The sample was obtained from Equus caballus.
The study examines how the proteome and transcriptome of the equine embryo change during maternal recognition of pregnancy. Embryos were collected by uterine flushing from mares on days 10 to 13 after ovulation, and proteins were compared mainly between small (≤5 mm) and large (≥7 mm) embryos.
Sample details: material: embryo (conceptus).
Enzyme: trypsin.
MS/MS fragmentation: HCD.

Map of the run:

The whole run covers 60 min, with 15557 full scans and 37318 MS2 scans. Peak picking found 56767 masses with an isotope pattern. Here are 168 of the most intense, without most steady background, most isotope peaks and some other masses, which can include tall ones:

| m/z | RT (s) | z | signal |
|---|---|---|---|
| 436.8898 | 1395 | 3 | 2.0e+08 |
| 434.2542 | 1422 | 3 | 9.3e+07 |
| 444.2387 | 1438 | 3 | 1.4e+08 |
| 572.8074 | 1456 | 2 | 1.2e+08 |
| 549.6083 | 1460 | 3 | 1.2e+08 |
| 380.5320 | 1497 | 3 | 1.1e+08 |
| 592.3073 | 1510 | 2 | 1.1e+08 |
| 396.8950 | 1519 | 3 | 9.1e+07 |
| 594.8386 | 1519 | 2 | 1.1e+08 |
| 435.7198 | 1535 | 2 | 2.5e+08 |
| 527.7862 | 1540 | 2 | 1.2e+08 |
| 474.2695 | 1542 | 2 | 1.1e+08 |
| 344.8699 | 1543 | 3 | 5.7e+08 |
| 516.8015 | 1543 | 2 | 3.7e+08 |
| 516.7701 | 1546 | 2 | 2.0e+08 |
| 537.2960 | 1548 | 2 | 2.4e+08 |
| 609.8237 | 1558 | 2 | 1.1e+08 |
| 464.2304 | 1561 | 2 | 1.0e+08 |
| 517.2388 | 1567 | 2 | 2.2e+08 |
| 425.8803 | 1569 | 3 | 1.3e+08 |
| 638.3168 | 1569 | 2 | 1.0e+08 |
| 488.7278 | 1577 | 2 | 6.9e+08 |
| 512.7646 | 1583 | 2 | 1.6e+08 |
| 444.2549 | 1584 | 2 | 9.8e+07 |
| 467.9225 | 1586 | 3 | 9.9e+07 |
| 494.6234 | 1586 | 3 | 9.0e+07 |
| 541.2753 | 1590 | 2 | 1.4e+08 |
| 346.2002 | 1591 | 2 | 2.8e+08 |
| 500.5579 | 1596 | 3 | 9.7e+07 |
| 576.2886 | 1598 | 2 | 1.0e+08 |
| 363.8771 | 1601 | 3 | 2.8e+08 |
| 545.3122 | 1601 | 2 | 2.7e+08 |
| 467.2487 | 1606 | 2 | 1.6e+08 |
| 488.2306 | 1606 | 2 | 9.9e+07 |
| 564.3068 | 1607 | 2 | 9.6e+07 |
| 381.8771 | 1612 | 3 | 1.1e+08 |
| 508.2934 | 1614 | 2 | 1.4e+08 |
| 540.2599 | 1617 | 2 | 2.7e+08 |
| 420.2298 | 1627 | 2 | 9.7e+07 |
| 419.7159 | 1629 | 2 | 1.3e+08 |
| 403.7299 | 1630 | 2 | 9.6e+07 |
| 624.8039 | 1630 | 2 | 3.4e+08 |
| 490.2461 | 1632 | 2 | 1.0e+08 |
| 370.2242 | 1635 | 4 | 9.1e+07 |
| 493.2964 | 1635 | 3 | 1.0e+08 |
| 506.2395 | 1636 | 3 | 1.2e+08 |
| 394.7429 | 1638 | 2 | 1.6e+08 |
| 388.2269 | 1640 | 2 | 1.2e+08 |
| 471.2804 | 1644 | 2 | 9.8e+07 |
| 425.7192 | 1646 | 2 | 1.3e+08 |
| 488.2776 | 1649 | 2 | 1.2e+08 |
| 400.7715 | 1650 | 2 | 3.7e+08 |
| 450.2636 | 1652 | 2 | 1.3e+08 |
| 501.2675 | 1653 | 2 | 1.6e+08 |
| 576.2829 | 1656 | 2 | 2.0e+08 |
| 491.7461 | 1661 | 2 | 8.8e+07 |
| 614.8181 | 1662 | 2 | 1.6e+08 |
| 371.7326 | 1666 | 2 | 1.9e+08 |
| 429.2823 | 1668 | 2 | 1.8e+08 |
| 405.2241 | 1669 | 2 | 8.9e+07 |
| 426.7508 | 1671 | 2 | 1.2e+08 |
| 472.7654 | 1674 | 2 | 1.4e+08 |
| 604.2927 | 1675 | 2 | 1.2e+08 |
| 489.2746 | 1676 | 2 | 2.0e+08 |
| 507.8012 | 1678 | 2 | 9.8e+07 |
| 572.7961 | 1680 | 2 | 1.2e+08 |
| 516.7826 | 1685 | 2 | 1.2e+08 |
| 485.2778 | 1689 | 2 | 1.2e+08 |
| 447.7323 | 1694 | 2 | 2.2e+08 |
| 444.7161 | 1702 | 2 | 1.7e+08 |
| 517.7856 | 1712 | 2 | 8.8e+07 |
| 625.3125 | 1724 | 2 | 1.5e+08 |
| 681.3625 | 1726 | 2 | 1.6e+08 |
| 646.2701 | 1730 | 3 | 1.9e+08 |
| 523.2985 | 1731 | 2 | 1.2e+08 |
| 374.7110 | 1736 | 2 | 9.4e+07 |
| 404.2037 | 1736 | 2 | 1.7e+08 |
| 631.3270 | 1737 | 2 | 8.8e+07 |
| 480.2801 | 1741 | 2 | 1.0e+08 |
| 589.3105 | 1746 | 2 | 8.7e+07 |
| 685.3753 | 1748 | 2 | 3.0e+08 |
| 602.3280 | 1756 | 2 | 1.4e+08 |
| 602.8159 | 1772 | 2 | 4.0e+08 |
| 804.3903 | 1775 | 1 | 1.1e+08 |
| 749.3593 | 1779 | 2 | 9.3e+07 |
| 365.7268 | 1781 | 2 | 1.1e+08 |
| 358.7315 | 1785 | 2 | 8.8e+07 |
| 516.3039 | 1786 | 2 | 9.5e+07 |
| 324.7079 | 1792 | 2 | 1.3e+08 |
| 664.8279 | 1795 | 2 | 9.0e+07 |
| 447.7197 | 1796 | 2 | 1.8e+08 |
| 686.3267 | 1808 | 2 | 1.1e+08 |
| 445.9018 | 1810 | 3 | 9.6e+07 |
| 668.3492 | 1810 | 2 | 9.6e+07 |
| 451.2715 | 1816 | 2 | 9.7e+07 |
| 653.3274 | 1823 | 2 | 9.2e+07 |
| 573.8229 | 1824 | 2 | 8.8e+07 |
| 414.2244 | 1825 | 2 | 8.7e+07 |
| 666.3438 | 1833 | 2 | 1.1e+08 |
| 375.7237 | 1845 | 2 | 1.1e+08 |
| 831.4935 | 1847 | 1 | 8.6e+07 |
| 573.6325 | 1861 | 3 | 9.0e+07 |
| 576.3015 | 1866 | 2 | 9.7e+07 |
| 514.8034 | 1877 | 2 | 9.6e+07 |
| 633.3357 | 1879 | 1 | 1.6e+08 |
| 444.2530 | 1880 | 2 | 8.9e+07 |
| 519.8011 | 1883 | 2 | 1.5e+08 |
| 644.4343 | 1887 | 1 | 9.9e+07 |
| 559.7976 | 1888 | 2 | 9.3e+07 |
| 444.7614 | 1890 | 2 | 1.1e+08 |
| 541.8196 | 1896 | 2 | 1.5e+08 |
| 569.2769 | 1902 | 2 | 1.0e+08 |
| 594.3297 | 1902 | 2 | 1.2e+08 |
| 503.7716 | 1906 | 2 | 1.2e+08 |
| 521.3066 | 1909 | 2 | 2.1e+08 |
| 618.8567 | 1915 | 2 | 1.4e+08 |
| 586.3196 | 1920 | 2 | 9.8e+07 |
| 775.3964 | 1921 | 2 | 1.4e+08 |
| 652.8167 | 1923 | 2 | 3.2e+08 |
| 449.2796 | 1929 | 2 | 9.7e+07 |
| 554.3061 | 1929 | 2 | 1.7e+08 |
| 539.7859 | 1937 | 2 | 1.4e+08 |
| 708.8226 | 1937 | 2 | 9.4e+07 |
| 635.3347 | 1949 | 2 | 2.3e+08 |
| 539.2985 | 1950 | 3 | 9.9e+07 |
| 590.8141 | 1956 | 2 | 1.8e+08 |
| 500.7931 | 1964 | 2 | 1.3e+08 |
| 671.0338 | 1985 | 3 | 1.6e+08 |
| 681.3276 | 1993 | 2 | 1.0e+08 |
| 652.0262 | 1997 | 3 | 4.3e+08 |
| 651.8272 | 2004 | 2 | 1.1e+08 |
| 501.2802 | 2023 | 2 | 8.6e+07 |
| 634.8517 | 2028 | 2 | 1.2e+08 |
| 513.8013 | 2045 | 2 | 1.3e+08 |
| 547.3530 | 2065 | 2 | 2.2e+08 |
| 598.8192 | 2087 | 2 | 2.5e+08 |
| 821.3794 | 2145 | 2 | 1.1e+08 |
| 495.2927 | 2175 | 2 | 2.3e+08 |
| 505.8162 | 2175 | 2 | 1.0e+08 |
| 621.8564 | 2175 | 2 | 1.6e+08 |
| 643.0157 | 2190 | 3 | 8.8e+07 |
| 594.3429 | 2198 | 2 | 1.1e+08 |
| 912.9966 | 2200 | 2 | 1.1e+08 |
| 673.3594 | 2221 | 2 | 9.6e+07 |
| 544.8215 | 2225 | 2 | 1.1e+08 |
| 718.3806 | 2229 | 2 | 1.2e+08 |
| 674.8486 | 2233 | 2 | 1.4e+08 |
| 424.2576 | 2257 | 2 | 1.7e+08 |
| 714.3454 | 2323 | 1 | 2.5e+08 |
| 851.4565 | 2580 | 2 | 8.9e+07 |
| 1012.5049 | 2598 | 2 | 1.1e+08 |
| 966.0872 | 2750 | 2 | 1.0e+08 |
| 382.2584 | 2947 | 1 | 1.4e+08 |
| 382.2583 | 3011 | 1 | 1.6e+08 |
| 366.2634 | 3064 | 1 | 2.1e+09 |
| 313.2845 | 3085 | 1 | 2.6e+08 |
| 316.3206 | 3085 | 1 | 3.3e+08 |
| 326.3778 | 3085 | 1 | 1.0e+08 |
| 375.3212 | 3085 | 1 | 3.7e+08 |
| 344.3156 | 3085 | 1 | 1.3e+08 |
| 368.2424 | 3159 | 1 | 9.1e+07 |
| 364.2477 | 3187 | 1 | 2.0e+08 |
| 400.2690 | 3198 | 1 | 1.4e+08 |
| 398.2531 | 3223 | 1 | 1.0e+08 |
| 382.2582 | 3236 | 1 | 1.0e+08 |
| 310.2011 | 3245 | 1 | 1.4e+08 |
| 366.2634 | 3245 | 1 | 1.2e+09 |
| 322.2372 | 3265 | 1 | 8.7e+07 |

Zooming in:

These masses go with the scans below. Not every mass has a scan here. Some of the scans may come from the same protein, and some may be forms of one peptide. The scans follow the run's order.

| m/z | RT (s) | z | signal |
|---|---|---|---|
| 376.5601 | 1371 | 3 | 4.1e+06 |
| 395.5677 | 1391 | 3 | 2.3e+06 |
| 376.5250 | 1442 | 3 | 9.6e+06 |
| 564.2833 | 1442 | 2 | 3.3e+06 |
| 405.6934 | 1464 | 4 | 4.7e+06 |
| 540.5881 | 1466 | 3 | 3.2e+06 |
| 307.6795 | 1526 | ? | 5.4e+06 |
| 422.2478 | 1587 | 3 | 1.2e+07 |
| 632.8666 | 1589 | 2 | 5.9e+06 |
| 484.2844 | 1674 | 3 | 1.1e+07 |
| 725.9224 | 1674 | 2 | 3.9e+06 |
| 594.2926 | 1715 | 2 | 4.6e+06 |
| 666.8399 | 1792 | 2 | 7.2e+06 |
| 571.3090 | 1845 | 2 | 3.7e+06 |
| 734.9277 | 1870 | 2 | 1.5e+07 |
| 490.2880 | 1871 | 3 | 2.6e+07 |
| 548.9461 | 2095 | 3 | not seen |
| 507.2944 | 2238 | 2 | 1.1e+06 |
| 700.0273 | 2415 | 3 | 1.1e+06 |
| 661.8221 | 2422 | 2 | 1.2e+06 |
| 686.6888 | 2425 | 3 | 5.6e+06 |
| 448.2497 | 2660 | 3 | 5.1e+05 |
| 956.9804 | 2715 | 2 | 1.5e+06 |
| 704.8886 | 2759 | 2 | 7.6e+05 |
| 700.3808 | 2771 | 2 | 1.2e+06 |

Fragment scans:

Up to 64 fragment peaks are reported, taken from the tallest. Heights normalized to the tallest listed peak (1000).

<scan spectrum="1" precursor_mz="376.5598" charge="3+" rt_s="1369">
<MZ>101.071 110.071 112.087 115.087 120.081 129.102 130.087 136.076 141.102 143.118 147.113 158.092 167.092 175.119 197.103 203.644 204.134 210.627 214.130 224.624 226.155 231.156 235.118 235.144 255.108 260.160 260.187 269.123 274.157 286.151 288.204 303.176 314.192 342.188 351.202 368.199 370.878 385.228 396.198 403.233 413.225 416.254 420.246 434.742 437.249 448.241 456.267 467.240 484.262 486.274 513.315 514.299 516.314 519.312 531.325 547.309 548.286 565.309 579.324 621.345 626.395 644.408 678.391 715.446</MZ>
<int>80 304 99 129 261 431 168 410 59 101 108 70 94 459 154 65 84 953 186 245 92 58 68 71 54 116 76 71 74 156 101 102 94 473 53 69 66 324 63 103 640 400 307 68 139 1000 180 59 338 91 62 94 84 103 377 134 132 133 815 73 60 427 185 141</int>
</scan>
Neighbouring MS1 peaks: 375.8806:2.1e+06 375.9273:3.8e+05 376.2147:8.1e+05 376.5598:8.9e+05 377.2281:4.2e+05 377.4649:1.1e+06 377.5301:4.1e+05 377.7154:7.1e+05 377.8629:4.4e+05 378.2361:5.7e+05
What it could be:
- RGQAALDRLK (confident)
Protein: Large ribosomal subunit protein uL13 (RPL13A, A0A9L0TAF8)
Fragment assignments:
- imm(Q), 101.071
- imm(R-NH3), 112.087
- y1-H2O, 129.102
- y1-NH3, 130.087
- y1, 147.113
- b2-NH3, 197.103
- b2, 214.130
- a3, 314.192
- b3, 342.188
- y7-NH3^2, 385.228
- b4-NH3, 396.198
- b4, 413.225
- b8^2, 434.742
- a5, 456.267
- b5-NH3, 467.240
- b5, 484.262
- y4-H2O, 513.315
- y4-NH3, 514.299
- y4, 531.325
- y5-H2O, 626.395
- y5, 644.408
- y6, 715.446

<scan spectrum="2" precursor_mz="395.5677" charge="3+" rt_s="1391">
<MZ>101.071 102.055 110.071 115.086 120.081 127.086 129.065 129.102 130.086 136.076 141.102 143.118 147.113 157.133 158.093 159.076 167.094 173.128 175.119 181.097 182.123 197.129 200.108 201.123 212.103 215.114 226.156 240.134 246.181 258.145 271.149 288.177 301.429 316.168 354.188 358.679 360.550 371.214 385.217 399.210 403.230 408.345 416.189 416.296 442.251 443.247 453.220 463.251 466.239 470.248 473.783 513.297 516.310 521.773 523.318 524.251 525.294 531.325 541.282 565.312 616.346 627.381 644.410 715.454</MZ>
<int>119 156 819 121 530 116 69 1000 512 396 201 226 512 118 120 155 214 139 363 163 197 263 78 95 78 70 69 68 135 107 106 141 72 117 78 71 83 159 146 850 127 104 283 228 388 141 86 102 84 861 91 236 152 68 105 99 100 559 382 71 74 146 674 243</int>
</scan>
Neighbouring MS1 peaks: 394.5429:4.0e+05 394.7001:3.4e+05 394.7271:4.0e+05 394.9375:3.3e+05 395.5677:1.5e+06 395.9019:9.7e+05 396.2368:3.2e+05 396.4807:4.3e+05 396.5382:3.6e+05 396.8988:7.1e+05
Relative to scan 1, the neutral mass is about 57.02 Da heavier. Shared peaks include that scan's y1, y4, y5 and y6. Shifted by that mass, divided by the ion's charge: scan 1's b2 to 271.149, b3 to 399.210, b4 to 470.248, b5 to 541.282, b8^2 to 463.251.
What it could be:
- [Carbamidomethyl]-RGQAALDRLK (likely)
Protein: Large ribosomal subunit protein uL13 (RPL13A, A0A9L0TAF8), if the peptide is right
Fragment assignments:
- imm(Q), 101.071
- y1-H2O, 129.102
- y1-NH3, 130.086
- y1, 147.113
- b3^2, 200.108
- b2, 271.149
- a3, 371.214
- int. LDR, 385.217
- b3, 399.210
- y3, 416.296
- a4, 442.251
- b4-NH3, 453.220
- b8^2, 463.251
- b4, 470.248
- b5-NH3, 524.251
- y4, 531.325
- b5, 541.282
- y5-NH3, 627.381
- y5, 644.410
- y6, 715.454

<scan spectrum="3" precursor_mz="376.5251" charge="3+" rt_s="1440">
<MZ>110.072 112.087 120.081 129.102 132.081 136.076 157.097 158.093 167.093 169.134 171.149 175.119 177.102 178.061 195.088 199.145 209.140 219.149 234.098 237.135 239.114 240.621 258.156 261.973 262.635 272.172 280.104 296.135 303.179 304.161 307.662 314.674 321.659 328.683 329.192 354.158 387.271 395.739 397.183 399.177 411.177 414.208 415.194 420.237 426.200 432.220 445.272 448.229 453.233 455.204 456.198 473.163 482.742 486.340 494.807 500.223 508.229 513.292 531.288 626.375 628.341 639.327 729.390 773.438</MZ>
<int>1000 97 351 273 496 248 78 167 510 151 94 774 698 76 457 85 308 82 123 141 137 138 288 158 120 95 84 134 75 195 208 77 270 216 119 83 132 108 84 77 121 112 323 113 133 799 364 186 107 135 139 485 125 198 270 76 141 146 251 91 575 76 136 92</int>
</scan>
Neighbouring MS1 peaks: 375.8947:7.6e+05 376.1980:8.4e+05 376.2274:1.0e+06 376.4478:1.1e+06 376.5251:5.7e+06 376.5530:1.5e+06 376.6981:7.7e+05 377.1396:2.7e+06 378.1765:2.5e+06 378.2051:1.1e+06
What it could be:
- [Carbamidomethyl]-FGHTPVQER (possible)
- FGH[Carbamidomethyl]TPVQER (unlikely)
The fragments leave the site open.
Protein: CN hydrolase domain-containing protein (A0A9L0RVT4), if the peptide is right
Fragment assignments (best match):
- imm(H), 110.072
- imm(R-NH3), 112.087
- imm(F), 120.081
- y1-NH3, 158.093
- int. GH-CO, 167.093
- y1, 175.119
- a1, 177.102
- int. GH, 195.088
- int. HT, 239.114
- int. GHT, 296.135
- y2, 304.161
- y5^2, 314.674
- b3, 399.177
- y3-H2O, 414.208
- y3-NH3, 415.194
- y3, 432.220
- y8-H2O^2, 453.233
- b4, 500.223
- y4, 531.288
- y5, 628.341
- y6, 729.390

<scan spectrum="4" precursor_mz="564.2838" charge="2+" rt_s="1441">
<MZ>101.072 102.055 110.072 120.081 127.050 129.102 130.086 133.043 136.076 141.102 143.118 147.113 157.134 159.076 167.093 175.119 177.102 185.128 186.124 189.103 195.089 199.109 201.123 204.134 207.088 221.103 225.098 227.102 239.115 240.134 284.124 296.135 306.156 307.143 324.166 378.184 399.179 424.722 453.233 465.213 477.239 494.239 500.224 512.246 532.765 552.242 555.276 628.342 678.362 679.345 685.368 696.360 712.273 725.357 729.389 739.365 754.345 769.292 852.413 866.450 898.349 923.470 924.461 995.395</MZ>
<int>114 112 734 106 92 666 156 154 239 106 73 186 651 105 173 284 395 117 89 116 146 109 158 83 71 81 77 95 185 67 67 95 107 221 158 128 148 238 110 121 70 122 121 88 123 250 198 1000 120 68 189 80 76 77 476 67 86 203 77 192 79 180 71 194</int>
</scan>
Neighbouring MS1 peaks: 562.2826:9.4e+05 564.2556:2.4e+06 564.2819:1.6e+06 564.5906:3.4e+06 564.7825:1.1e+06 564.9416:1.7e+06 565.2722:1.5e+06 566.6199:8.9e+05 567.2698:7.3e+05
What it could be:
- [Carbamidomethyl]-FGHTPVQER (likely)
- FGH[Carbamidomethyl]TPVQER (unlikely)
The fragments leave the site open.
Protein: CN hydrolase domain-containing protein (A0A9L0RVT4)
Fragment assignments (best match):
- imm(Q), 101.072
- imm(E), 102.055
- imm(H), 110.072
- imm(F), 120.081
- y1, 175.119
- a1, 177.102
- int. GHT, 296.135
- b3, 399.179
- y7-H2O^2, 424.722
- y8-H2O^2, 453.233
- b4, 500.224
- prec-H2O^2, 555.276
- y5, 628.342
- y6, 729.389
- y7, 866.450
- y8, 923.470

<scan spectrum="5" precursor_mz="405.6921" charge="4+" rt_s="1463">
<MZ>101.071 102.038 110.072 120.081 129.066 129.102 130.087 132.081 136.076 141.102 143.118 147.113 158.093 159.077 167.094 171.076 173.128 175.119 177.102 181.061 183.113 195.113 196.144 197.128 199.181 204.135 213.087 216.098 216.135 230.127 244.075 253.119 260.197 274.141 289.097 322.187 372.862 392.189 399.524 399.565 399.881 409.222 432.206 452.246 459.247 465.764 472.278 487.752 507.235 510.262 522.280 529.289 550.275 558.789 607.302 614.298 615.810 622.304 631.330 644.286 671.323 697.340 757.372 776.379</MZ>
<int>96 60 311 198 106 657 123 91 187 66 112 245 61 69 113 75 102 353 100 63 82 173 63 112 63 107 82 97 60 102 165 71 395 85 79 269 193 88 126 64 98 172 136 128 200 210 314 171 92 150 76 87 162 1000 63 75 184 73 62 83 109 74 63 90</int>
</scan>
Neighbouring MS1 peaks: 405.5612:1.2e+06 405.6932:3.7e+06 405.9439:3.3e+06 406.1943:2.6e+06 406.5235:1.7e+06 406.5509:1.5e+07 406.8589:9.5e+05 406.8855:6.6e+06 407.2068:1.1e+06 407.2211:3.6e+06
What it could be:
- [Carbamyl]-MNTNPSRGPYHFR (probable)
Protein: Large ribosomal subunit protein uL13 (RPL13A, A0A9L0TAF8)
Fragment assignments:
- imm(H), 110.072
- imm(F), 120.081
- imm(Y), 136.076
- y1-NH3, 158.093
- y1, 175.119
- y3^2, 230.127
- b2, 289.097
- y2, 322.187
- y9^3, 372.862
- y3, 459.247
- y8^2, 510.262
- y9-NH3^2, 550.275
- y9^2, 558.789
- y10-NH3^2, 607.302
- y10^2, 615.810
- y4, 622.304
- y6, 776.379

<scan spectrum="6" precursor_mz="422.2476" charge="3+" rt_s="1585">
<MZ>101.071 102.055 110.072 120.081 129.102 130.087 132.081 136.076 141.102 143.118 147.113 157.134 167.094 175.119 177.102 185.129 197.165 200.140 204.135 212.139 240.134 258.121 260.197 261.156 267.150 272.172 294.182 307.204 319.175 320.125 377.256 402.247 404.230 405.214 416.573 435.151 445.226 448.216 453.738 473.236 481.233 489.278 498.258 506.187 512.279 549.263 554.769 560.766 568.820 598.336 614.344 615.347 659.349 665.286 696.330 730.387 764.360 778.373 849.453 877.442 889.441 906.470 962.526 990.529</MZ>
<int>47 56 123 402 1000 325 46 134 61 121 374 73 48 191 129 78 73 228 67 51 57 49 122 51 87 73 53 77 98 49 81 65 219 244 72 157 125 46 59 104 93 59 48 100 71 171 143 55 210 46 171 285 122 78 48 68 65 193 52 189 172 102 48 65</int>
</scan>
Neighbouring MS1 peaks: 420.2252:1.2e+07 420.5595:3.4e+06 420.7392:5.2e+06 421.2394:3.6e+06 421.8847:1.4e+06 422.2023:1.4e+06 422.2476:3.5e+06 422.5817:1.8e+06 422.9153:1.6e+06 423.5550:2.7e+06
What it could be:
- KIDRYTEVLK (confident)
Protein: Large ribosomal subunit protein uL13 (RPL13A, A0A9L0TAF8)
Fragment assignments:
- imm(E), 102.055
- y1-H2O, 129.102
- y1-NH3, 130.087
- imm(Y), 136.076
- y1, 147.113
- y2, 260.197
- prec-NH3^3, 416.573
- b7-NH3^2, 445.226
- b7^2, 453.738
- y8^2, 512.279
- y9^2, 568.820
- b5-NH3, 659.349
- b7-NH3, 889.441
- b7, 906.470

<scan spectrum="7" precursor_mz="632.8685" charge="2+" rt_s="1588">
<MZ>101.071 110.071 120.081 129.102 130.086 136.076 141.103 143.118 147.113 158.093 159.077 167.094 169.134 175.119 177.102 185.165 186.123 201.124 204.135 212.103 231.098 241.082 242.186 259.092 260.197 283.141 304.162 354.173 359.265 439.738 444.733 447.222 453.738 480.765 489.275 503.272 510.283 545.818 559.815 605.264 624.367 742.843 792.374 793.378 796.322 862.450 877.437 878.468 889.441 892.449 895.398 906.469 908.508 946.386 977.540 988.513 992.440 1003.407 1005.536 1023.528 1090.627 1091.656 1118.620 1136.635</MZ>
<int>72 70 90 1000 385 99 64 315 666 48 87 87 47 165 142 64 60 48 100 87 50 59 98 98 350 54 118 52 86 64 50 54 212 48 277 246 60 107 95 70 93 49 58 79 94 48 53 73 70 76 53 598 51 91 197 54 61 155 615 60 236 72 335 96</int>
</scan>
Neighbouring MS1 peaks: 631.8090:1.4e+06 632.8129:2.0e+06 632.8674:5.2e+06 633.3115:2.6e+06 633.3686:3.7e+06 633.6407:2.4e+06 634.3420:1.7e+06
Same neutral mass as scan 6, at another charge and at about the same time. Shared peaks include that scan's b7, b7^2, y1 and y2.
What it could be:
- KIDRYTEVLK (confident)
Protein: Large ribosomal subunit protein uL13 (RPL13A, A0A9L0TAF8)
Fragment assignments:
- y1-H2O, 129.102
- y1-NH3, 130.086
- imm(Y), 136.076
- y1, 147.113
- int. TE, 231.098
- b2, 242.186
- y2, 260.197
- y3, 359.265
- b7-H2O^2, 444.733
- b7^2, 453.738
- b8^2, 503.272
- b9^2, 559.815
- a7, 878.468
- b7-NH3, 889.441
- b7, 906.469
- a8, 977.540
- b8-NH3, 988.513
- b8, 1005.536
- a9, 1090.627
- b9, 1118.620
- y9, 1136.635

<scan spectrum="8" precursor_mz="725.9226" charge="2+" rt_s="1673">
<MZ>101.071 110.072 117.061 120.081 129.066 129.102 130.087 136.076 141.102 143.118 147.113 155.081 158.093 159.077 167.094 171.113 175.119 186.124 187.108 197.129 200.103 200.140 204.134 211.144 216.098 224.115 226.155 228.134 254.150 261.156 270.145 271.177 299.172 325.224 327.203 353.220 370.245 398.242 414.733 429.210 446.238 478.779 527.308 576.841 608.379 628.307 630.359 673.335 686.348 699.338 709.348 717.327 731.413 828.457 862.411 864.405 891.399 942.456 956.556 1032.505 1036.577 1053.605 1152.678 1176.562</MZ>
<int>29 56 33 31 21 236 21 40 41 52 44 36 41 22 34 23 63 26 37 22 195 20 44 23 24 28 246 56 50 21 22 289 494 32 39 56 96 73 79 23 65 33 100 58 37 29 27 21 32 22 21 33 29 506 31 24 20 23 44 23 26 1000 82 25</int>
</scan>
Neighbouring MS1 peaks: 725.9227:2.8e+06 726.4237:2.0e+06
What it could be:
- AGAVVPKPTALPSSR (confident)
Protein: NADH dehydrogenase [ubiquinone] iron-sulfur protein 7, mitochondrial (NDUFS7, F7D489)
Fragment assignments:
- a2, 101.071
- b2, 129.066
- int. AV-CO, 143.118
- y1-NH3, 158.093
- int. AV, 171.113
- y1, 175.119
- int. VP, 197.129
- b3, 200.103
- int. LP, 211.144
- int. PK, 226.155
- int. GAV, 228.134
- int. PTA, 270.145
- a4, 271.177
- b4, 299.172
- int. VPK, 325.224
- int. KPT, 327.203
- a5, 370.245
- b5, 398.242
- y8^2, 414.733
- y4-NH3, 429.210
- y4, 446.238
- y9^2, 478.779
- y10^2, 527.308
- y11^2, 576.841
- int. PKPTAL, 608.379
- y6, 630.359
- y7, 731.413
- y8, 828.457
- y9, 956.556
- y10-NH3, 1036.577
- y10, 1053.605
- y11, 1152.678

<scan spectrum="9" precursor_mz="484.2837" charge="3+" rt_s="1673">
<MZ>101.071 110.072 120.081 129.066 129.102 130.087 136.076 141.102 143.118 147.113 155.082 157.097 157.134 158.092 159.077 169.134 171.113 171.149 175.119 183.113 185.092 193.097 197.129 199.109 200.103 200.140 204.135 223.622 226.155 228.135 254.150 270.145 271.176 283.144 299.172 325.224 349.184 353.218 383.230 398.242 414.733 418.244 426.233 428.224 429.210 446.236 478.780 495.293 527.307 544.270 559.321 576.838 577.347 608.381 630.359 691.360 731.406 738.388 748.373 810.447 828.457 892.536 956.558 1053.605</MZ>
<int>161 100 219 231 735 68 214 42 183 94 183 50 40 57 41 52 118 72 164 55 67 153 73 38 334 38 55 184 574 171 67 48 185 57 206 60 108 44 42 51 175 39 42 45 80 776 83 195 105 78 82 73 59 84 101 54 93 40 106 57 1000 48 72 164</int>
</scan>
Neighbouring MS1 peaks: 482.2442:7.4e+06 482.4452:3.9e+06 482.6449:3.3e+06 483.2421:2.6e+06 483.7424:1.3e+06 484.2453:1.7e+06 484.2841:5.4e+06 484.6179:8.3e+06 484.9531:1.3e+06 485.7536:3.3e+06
The same neutral mass as scan 8, at another charge and at about the same time. Recurring here: that scan's y7, y8, y8^2, y9, y9^2, y10, y10^2 and y11^2.
What it could be:
- AGAVVPKPTALPSSR (confident)
Protein: NADH dehydrogenase [ubiquinone] iron-sulfur protein 7, mitochondrial (NDUFS7, F7D489)
Fragment assignments:
- a2, 101.071
- b2, 129.066
- int. AV-CO, 143.118
- int. PS-CO, 157.097
- y1-NH3, 158.092
- int. VP-CO, 169.134
- int. AV, 171.113
- y1, 175.119
- int. PS, 185.092
- int. VP, 197.129
- int. PT, 199.109
- b3, 200.103
- y4^2, 223.622
- int. PK, 226.155
- int. GAV, 228.135
- int. PTA, 270.145
- a4, 271.176
- b4, 299.172
- int. VPK, 325.224
- y3, 349.184
- int. PTAL, 383.230
- b5, 398.242
- y8^2, 414.733
- y4-H2O, 428.224
- y4-NH3, 429.210
- y4, 446.236
- y9^2, 478.780
- b6, 495.293
- y10^2, 527.307
- y5, 559.321
- y11^2, 576.838
- int. PKPTAL, 608.381
- y6, 630.359
- y7, 731.406
- y8-H2O, 810.447
- y8, 828.457
- y9, 956.558
- y10, 1053.605

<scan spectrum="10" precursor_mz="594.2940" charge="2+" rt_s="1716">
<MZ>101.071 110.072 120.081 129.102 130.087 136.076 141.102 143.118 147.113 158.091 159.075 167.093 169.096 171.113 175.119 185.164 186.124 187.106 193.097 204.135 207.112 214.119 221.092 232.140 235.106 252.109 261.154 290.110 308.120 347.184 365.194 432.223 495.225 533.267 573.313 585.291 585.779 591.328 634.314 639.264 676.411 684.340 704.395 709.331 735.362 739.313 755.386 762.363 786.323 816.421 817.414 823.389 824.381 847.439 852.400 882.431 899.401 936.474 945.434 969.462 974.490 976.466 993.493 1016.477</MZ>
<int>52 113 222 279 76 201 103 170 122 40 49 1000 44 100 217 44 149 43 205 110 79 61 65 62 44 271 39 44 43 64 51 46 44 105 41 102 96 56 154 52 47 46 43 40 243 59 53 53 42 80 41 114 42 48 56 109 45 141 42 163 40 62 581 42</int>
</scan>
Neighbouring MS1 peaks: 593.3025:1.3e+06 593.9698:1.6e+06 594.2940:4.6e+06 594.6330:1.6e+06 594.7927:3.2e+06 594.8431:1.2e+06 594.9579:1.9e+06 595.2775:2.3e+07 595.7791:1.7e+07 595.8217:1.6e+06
What it could be:
- H[Carbamidomethyl]GINC[Carbamidomethyl]FINR (likely)
- [Carbamidomethyl]-HGINC[Carbamidomethyl]FINR (unlikely)
The fragments leave the site open.
Protein: T-complex protein 1 subunit beta (CCT2, A0A3Q2GXR2)
Fragment assignments (best match):
- imm(H), 110.072
- imm(F), 120.081
- int. GI-CO, 143.118
- y1-NH3, 158.091
- a1, 167.093
- int. GI, 171.113
- y1, 175.119
- b2, 252.109
- b3-H2O, 347.184
- b3, 365.194
- prec-H2O^2, 585.291
- prec-NH3^2, 585.779
- b5, 639.264
- y6, 823.389
- y7, 936.474
- y8-NH3, 976.466
- y8, 993.493

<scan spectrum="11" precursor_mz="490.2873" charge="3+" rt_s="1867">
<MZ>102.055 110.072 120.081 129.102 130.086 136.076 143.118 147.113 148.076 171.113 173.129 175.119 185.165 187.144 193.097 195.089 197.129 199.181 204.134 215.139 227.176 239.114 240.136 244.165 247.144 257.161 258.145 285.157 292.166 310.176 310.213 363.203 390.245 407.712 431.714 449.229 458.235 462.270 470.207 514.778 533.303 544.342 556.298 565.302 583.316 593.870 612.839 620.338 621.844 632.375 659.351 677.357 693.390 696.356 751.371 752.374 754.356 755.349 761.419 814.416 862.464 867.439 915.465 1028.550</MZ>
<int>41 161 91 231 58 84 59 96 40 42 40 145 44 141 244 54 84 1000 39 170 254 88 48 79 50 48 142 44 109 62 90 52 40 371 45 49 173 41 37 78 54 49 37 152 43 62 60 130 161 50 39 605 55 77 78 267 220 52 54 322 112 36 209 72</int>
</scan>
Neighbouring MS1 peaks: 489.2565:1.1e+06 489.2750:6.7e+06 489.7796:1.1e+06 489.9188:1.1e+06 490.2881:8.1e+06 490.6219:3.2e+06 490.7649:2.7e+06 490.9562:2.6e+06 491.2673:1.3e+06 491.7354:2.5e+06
What it could be:
- LILTLTHGSAVSTR (confident)
Protein: Heart-type fatty acid-binding protein (FABP3, Q9XSI5)
Fragment assignments:
- imm(H), 110.072
- int. AV-CO, 143.118
- int. AV, 171.113
- y1, 175.119
- int. LT-CO, 187.144
- int. HG, 195.089
- int. LT-H2O, 197.129
- a2, 199.181
- int. LT, 215.139
- b2, 227.176
- int. TH, 239.114
- int. SAV-H2O, 240.136
- int. SAV, 258.145
- y3, 363.203
- y8^2, 407.712
- y9-H2O^2, 449.229
- y9^2, 458.235
- y4, 462.270
- y10^2, 514.778
- y5, 533.303
- y11-H2O^2, 556.298
- y11^2, 565.302
- y12-H2O^2, 612.839
- y6, 620.338
- y12^2, 621.844
- y7-H2O, 659.351
- y7, 677.357
- y8, 814.416
- y9, 915.465
- y10, 1028.550

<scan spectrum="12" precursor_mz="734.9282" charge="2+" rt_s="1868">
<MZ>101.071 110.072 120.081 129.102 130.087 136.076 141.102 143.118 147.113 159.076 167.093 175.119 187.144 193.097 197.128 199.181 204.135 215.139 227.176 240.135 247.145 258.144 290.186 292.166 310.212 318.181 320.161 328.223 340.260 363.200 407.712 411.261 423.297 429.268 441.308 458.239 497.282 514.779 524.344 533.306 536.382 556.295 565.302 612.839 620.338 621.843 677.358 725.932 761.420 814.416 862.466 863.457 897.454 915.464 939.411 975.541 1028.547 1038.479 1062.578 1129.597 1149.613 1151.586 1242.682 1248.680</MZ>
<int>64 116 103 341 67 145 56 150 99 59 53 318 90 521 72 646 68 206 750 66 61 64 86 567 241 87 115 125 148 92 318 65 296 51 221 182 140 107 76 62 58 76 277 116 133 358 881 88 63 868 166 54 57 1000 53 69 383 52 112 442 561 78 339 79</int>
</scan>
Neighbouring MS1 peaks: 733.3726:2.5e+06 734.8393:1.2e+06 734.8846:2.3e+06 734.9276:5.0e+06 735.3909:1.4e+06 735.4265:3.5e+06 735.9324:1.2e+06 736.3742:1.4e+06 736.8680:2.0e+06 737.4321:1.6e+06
The same neutral mass as scan 11, in a different charge state and at about the same time. Shared peaks include that scan's y8, y8^2, y9, y9^2, y10, y10^2, y11^2 and y12^2.
What it could be:
- LILTLTHGSAVSTR (confident)
Protein: Heart-type fatty acid-binding protein (FABP3, Q9XSI5)
Fragment assignments:
- imm(H), 110.072
- int. SA, 159.076
- y1, 175.119
- int. LT-CO, 187.144
- int. LT-H2O, 197.128
- a2, 199.181
- int. LT, 215.139
- b2, 227.176
- int. SAV-H2O, 240.135
- int. SAV, 258.144
- int. ILT-H2O, 310.212
- int. ILT, 328.223
- b3, 340.260
- y3, 363.200
- y8^2, 407.712
- b4-H2O, 423.297
- int. LTLT, 429.268
- b4, 441.308
- y9^2, 458.239
- y10^2, 514.779
- y5, 533.306
- b5-H2O, 536.382
- y11-H2O^2, 556.295
- y11^2, 565.302
- y12-H2O^2, 612.839
- y6, 620.338
- y12^2, 621.843
- y7, 677.358
- y8, 814.416
- y9-H2O, 897.454
- y9, 915.464
- y10, 1028.547
- y11, 1129.597
- y12, 1242.682

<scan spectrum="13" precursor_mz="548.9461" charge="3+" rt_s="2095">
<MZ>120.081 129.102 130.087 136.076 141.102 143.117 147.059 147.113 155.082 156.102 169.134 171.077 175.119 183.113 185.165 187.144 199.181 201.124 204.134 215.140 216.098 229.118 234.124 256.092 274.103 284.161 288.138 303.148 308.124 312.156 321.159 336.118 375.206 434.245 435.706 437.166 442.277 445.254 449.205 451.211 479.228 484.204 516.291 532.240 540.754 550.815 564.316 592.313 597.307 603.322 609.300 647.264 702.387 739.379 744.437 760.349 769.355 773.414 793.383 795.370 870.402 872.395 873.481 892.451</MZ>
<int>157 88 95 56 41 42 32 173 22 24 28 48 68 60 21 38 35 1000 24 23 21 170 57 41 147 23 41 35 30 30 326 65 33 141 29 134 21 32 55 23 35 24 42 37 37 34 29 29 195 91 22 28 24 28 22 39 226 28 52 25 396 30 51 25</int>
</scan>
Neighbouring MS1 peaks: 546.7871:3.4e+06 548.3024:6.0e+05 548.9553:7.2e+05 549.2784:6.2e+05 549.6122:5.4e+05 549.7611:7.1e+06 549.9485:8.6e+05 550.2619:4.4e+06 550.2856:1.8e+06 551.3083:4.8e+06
What it could be:
- TVMLFNLGSAYC[Carbamidomethyl]LR (probable)
Protein: CCR4-NOT transcription complex subunit 10 (CNOT10, F6YT67)
Fragment assignments:
- imm(F), 120.081
- imm(Y), 136.076
- y1, 175.119
- b2-H2O, 183.113
- b2, 201.124
- int. GSA, 216.098
- int. LFN, 375.206
- b4, 445.254
- b5, 592.313
- y6, 769.355

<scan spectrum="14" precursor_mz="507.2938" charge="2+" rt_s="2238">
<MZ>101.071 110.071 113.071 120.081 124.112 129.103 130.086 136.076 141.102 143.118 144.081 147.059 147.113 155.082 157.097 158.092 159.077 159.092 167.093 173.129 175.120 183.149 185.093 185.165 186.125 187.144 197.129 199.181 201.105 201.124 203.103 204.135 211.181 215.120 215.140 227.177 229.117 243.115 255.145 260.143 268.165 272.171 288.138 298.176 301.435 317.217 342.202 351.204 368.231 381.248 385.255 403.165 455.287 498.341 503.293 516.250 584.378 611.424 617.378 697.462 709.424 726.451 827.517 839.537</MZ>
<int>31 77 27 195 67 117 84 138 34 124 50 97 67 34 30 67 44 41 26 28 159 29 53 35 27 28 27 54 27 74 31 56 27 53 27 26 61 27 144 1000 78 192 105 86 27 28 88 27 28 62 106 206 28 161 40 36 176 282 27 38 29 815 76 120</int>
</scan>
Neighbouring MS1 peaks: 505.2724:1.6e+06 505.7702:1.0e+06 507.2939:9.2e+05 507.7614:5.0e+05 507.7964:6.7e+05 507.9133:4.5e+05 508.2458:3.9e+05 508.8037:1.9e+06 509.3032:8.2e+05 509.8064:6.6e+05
What it could be:
- [Carbamyl]-MIDLIIPR (probable)
Protein: Delta-1-pyrroline-5-carboxylate synthase (ALDH18A1, A0A9L0T4P7)
Fragment assignments:
- a1, 147.059
- y1-NH3, 158.092
- y1, 175.120
- int. LI-CO, 199.181
- int. ID-CO, 201.124
- int. LI, 227.177
- int. ID, 229.117
- y2-NH3, 255.145
- a2, 260.143
- y2, 272.171
- b2, 288.138
- int. IDL, 342.202
- y3-NH3, 368.231
- y3, 385.255
- b3, 403.165
- int. IDLI, 455.287
- y4, 498.341
- b4, 516.250
- y5, 611.424
- y6-NH3, 709.424
- y6, 726.451
- y7, 839.537

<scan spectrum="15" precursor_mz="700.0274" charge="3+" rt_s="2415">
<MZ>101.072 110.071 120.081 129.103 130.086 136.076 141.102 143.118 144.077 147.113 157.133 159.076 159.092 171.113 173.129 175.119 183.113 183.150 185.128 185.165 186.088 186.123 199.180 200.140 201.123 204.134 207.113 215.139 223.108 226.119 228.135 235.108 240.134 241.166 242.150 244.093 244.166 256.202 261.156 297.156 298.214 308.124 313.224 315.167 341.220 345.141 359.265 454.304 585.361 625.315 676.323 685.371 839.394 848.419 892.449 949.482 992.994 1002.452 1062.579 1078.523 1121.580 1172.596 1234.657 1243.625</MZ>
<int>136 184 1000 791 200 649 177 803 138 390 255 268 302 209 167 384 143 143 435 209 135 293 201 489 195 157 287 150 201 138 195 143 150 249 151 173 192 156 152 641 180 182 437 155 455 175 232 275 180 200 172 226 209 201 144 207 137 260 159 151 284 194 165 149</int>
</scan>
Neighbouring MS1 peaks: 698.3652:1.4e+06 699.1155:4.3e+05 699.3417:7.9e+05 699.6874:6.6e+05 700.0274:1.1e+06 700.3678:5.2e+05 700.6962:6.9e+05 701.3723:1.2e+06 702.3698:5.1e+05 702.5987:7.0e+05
What it could be:
- LGGSLADSYLD[Carbamidomethyl]EGFLLDKK (unlikely)
- LGGSLADSYLDEGFLLD[Carbamidomethyl]KK (unlikely)
- LGGSLADSYLDE[Carbamidomethyl]GFLLDKK (unlikely)
The fragments leave the site open.
Protein: T-complex protein 1 subunit beta (CCT2, A0A3Q2GXR2), if the peptide is right
Fragment assignments (best match):
- imm(F), 120.081
- y1-H2O, 129.103
- y1-NH3, 130.086
- imm(Y), 136.076
- a2, 143.118
- y1, 147.113
- b2, 171.113
- a3, 200.140
- b3, 228.135
- b4-H2O, 297.156
- b4, 315.167
- y15^2, 892.449
- y18^2, 992.994
- y9, 1121.580
- y10, 1234.657

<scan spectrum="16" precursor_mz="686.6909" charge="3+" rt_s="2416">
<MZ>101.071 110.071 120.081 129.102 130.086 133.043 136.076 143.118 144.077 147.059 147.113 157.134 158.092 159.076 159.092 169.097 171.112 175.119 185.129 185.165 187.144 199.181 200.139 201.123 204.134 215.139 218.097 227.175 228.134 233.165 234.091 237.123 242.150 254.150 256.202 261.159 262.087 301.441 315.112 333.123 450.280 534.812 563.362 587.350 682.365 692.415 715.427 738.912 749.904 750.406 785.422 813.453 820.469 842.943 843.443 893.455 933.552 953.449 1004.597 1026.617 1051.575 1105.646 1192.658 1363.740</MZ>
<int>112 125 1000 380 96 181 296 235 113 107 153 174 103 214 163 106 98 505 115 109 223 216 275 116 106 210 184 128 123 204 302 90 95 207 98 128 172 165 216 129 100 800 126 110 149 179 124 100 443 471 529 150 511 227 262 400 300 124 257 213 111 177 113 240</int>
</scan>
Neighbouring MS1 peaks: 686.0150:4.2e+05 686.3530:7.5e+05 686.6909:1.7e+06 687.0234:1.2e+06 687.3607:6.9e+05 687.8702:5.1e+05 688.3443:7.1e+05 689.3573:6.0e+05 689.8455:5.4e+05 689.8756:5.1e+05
What it could be:
- GTITDAPAFDPLRDAEVLR with an M+1 precursor (probable)
Protein: Annexin (ANXA11, A0A9L0SHJ3)
Fragment assignments:
- imm(F), 120.081
- y1-NH3, 158.092
- b2, 159.076
- y1, 175.119
- b3-H2O, 254.150
- y9^2, 534.812
- y5, 587.350
- y13^2, 749.904
- y13^2 iso1, 750.406
- y14^2, 785.422
- y15^2, 842.943
- y15^2 iso1, 843.443
- y16^2, 893.455

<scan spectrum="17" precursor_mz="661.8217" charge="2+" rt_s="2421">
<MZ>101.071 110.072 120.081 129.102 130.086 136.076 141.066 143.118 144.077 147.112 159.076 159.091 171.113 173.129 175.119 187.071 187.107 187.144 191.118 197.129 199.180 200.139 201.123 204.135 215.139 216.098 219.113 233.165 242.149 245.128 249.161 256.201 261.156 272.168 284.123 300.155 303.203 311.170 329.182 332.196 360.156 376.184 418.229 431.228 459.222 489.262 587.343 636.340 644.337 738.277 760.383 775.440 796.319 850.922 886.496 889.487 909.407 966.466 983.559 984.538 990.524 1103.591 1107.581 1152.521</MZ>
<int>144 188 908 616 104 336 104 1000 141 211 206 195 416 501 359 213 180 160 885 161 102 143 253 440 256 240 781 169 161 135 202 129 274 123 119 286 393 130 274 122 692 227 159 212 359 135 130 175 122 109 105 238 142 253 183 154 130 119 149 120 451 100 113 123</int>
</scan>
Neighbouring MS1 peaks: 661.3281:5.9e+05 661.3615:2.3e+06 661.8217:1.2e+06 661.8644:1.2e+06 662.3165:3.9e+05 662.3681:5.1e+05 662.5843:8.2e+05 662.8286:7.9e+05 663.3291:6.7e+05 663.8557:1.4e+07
What it could be:
- GLADSGWFLDNK (confident)
Protein: Notum, palmitoleoyl-protein carboxylesterase (NOTUM, F7CDT1)
Fragment assignments:
- imm(F), 120.081
- y1-H2O, 129.102
- y1-NH3, 130.086
- a2, 143.118
- y1, 147.112
- imm(W), 159.091
- b2, 171.113
- b3, 242.149
- y2, 261.156
- int. LAD, 300.155
- y3, 376.184
- y4, 489.262
- y5, 636.340
- y8, 966.466
- y10, 1152.521

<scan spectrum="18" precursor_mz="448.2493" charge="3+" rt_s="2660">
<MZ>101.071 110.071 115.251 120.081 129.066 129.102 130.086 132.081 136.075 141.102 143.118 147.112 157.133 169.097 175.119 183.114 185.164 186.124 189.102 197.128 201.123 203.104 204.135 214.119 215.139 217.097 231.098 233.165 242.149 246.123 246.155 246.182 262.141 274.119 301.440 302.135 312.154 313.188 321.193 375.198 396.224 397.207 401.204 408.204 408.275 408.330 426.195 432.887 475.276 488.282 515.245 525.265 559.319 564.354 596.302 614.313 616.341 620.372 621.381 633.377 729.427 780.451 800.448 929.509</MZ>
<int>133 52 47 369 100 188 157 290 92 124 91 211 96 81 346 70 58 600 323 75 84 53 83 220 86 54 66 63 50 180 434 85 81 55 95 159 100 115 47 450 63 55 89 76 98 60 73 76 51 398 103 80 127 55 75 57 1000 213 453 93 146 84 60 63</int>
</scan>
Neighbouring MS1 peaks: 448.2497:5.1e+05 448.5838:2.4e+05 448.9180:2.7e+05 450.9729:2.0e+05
What it could be:
- NVVTEALGALEAR (confident)
Protein: Receptor expression-enhancing protein 6 (A0A3Q2HUQ2)
Fragment assignments:
- int. GA-CO, 101.071
- int. GA, 129.066
- y1, 175.119
- int. VT-H2O, 183.114
- a2, 186.124
- int. VT, 201.123
- int. TE-CO, 203.104
- b2, 214.119
- int. TE, 231.098
- int. ALG, 242.149
- y2, 246.155
- int. TEA, 302.135
- b3, 313.188
- y3, 375.198
- b4-H2O, 396.224
- b4-NH3, 397.207
- int. VTEA, 401.204
- y4, 488.282
- b5-H2O, 525.265
- y5, 559.319
- b6-H2O, 596.302
- b6, 614.313
- y6, 616.341
- y7, 729.427
- y9, 929.509

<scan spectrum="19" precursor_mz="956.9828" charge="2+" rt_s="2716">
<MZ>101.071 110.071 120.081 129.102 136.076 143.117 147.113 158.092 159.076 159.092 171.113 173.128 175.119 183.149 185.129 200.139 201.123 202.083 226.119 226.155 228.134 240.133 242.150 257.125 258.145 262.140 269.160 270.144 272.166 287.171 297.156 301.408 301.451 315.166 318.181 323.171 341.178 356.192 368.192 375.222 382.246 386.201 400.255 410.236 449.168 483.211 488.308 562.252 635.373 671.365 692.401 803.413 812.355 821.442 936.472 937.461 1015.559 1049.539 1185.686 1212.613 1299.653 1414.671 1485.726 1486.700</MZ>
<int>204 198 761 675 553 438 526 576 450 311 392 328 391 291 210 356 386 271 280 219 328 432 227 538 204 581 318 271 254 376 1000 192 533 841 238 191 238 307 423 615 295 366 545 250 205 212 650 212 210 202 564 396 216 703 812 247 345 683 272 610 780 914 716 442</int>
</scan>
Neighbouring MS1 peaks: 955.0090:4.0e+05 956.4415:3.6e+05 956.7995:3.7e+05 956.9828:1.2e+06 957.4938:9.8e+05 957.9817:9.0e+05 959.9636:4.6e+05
What it could be:
- LGGSLADSYLDEGFLLDK (confident)
Protein: T-complex protein 1 subunit beta (CCT2, A0A3Q2GXR2)
Fragment assignments:
- imm(F), 120.081
- y1-H2O, 129.102
- imm(Y), 136.076
- a2, 143.117
- y1, 147.113
- b2, 171.113
- int. SL-CO, 173.128
- int. LA, 185.129
- a3, 200.139
- int. SL, 201.123
- int. GGS, 202.083
- b3, 228.134
- int. GSL-H2O, 240.133
- int. GSL, 258.145
- y2, 262.140
- a4, 287.171
- b4-H2O, 297.156
- b4, 315.166
- int. GFL, 318.181
- y3, 375.222
- b5-H2O, 410.236
- int. DEGF, 449.168
- y4, 488.308
- y5, 635.373
- y6, 692.401
- y7, 821.442
- y8, 936.472
- y9, 1049.539
- y10, 1212.613
- y11, 1299.653
- y12, 1414.671
- y13, 1485.726

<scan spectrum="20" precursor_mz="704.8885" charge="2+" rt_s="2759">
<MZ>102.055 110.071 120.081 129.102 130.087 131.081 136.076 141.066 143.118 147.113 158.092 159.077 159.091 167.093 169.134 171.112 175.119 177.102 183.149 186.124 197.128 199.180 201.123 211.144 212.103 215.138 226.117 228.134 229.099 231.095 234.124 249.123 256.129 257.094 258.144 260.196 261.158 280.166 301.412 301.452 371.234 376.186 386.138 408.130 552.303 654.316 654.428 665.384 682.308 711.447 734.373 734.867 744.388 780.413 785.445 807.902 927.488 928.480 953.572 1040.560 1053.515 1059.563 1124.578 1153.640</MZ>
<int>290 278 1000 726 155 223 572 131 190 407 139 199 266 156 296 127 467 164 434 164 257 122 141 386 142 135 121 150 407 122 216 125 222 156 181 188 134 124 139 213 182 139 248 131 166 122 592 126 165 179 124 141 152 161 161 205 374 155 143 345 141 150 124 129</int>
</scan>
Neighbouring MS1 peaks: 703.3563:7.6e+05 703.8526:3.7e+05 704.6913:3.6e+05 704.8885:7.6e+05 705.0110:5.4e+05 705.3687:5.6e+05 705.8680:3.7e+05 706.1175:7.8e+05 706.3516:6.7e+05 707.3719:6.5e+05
What it could be:
- [Carbamidomethyl]-TPILFDIYEIK (probable)
Protein: Annexin (ANXA11, A0A9L0SHJ3)
Fragment assignments:
- imm(E), 102.055
- imm(F), 120.081
- y1-H2O, 129.102
- y1-NH3, 130.087
- a1, 131.081
- imm(Y), 136.076
- y1, 147.113
- b1, 159.077
- a2, 228.134
- b2, 256.129
- y2, 260.196
- y3-H2O, 371.234
- int. LFD, 376.186
- y4, 552.303
- y5, 665.384
- b6, 744.388
- y6, 780.413
- y7, 927.488
- y8, 1040.560
- y9, 1153.640

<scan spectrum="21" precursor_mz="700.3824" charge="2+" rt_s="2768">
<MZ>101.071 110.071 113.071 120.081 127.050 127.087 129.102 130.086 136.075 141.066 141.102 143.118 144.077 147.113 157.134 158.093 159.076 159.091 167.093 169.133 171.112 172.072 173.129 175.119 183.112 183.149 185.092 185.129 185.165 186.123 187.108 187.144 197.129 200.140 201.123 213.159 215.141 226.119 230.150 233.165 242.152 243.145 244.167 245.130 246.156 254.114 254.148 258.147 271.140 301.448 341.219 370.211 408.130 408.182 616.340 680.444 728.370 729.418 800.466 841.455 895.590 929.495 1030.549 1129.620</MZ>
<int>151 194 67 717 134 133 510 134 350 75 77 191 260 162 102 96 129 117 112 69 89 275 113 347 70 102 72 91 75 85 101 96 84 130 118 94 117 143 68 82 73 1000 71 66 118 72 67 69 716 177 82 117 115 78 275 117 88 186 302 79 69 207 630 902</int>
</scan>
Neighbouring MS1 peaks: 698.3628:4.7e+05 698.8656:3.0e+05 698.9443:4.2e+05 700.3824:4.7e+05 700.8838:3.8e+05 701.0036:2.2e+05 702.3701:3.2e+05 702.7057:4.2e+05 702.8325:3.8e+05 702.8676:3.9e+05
Relative to scan 18, the neutral mass is about 57.02 Da heavier. The peaks in common include that scan's y1, y2, y6, y7 and y9. Shifted by that mass: scan 18's b2 to 271.140, b3 to 370.211.
What it could be:
- [Carbamidomethyl]-NVVTEALGALEAR (probable)
Protein: Receptor expression-enhancing protein 6 (A0A3Q2HUQ2)
Fragment assignments:
- int. LG-CO, 143.118
- a1, 144.077
- int. AL-CO, 157.134
- y1-NH3, 158.093
- int. LG, 171.112
- b1, 172.072
- int. VT-CO, 173.129
- y1, 175.119
- int. VT-H2O, 183.112
- int. AL, 185.129
- int. VT, 201.123
- int. ALG, 242.152
- a2, 243.145
- y2, 246.156
- b2-NH3, 254.114
- b2, 271.140
- b3, 370.211
- y6, 616.340
- y7, 729.418
- y8, 800.466
- b8, 841.455
- y9, 929.495
- y10, 1030.549
- y11, 1129.620

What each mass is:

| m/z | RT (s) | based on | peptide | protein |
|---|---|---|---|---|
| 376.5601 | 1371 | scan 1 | RGQAALDRLK | RPL13A |
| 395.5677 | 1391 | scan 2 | [Carbamidomethyl]-RGQAALDRLK (uncertain) | RPL13A, if the peptide is right |
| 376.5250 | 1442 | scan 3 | [Carbamidomethyl]-FGHTPVQER (only a guess) | CN hydrolase domain-containing protein (A0A9L0RVT4), if the peptide is right |
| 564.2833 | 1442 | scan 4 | [Carbamidomethyl]-FGHTPVQER (site uncertain) | CN hydrolase domain-containing protein (A0A9L0RVT4) |
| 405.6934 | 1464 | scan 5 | [Carbamyl]-MNTNPSRGPYHFR | RPL13A |
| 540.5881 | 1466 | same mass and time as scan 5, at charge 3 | [Carbamyl]-MNTNPSRGPYHFR | RPL13A |
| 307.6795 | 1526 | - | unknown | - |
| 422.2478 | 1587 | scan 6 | KIDRYTEVLK | RPL13A |
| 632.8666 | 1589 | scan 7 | KIDRYTEVLK | RPL13A |
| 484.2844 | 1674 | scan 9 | AGAVVPKPTALPSSR | NDUFS7 |
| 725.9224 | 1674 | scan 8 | AGAVVPKPTALPSSR | NDUFS7 |
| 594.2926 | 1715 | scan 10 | H[Carbamidomethyl]GINC[Carbamidomethyl]FINR (site uncertain) | CCT2 |
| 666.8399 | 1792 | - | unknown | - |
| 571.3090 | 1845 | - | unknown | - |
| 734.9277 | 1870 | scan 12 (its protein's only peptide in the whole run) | LILTLTHGSAVSTR | FABP3 (rests on one peptide) |
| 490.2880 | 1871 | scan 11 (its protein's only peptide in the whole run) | LILTLTHGSAVSTR | FABP3 (rests on one peptide) |
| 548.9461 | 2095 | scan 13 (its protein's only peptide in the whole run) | TVMLFNLGSAYC[Carbamidomethyl]LR | CNOT10 (rests on one peptide) |
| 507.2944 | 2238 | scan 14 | [Carbamyl]-MIDLIIPR | ALDH18A1 |
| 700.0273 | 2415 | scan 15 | LGGSLADSYLD[Carbamidomethyl]EGFLLDKK (only a guess) | CCT2, if the peptide is right |
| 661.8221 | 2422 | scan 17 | GLADSGWFLDNK | NOTUM |
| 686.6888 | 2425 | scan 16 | GTITDAPAFDPLRDAEVLR with an M+1 precursor | ANXA11 |
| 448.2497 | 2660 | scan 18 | NVVTEALGALEAR | Receptor expression-enhancing protein 6 (A0A3Q2HUQ2) |
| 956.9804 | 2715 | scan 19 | LGGSLADSYLDEGFLLDK | CCT2 |
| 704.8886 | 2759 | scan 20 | [Carbamidomethyl]-TPILFDIYEIK | ANXA11 |
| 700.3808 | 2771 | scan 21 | [Carbamidomethyl]-NVVTEALGALEAR | Receptor expression-enhancing protein 6 (A0A3Q2HUQ2) |

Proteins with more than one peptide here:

- Scans 1, 5, 6 and 7: 3 peptides of Large ribosomal subunit protein uL13 (RPL13A, A0A9L0TAF8). These scans cover residues 62-74, 94-103 and 175-184 of its 190 residues. Scan 2 may belong here too.
- Scans 10 and 19: 2 peptides of T-complex protein 1 subunit beta (CCT2, A0A3Q2GXR2). These scans cover residues 205-222 and 285-293 of its 538 residues. Scan 15 may belong here too.
- Scans 16 and 20: 2 peptides of Annexin (ANXA11, A0A9L0SHJ3). These scans cover residues 218-236 and 298-308 of its 531 residues.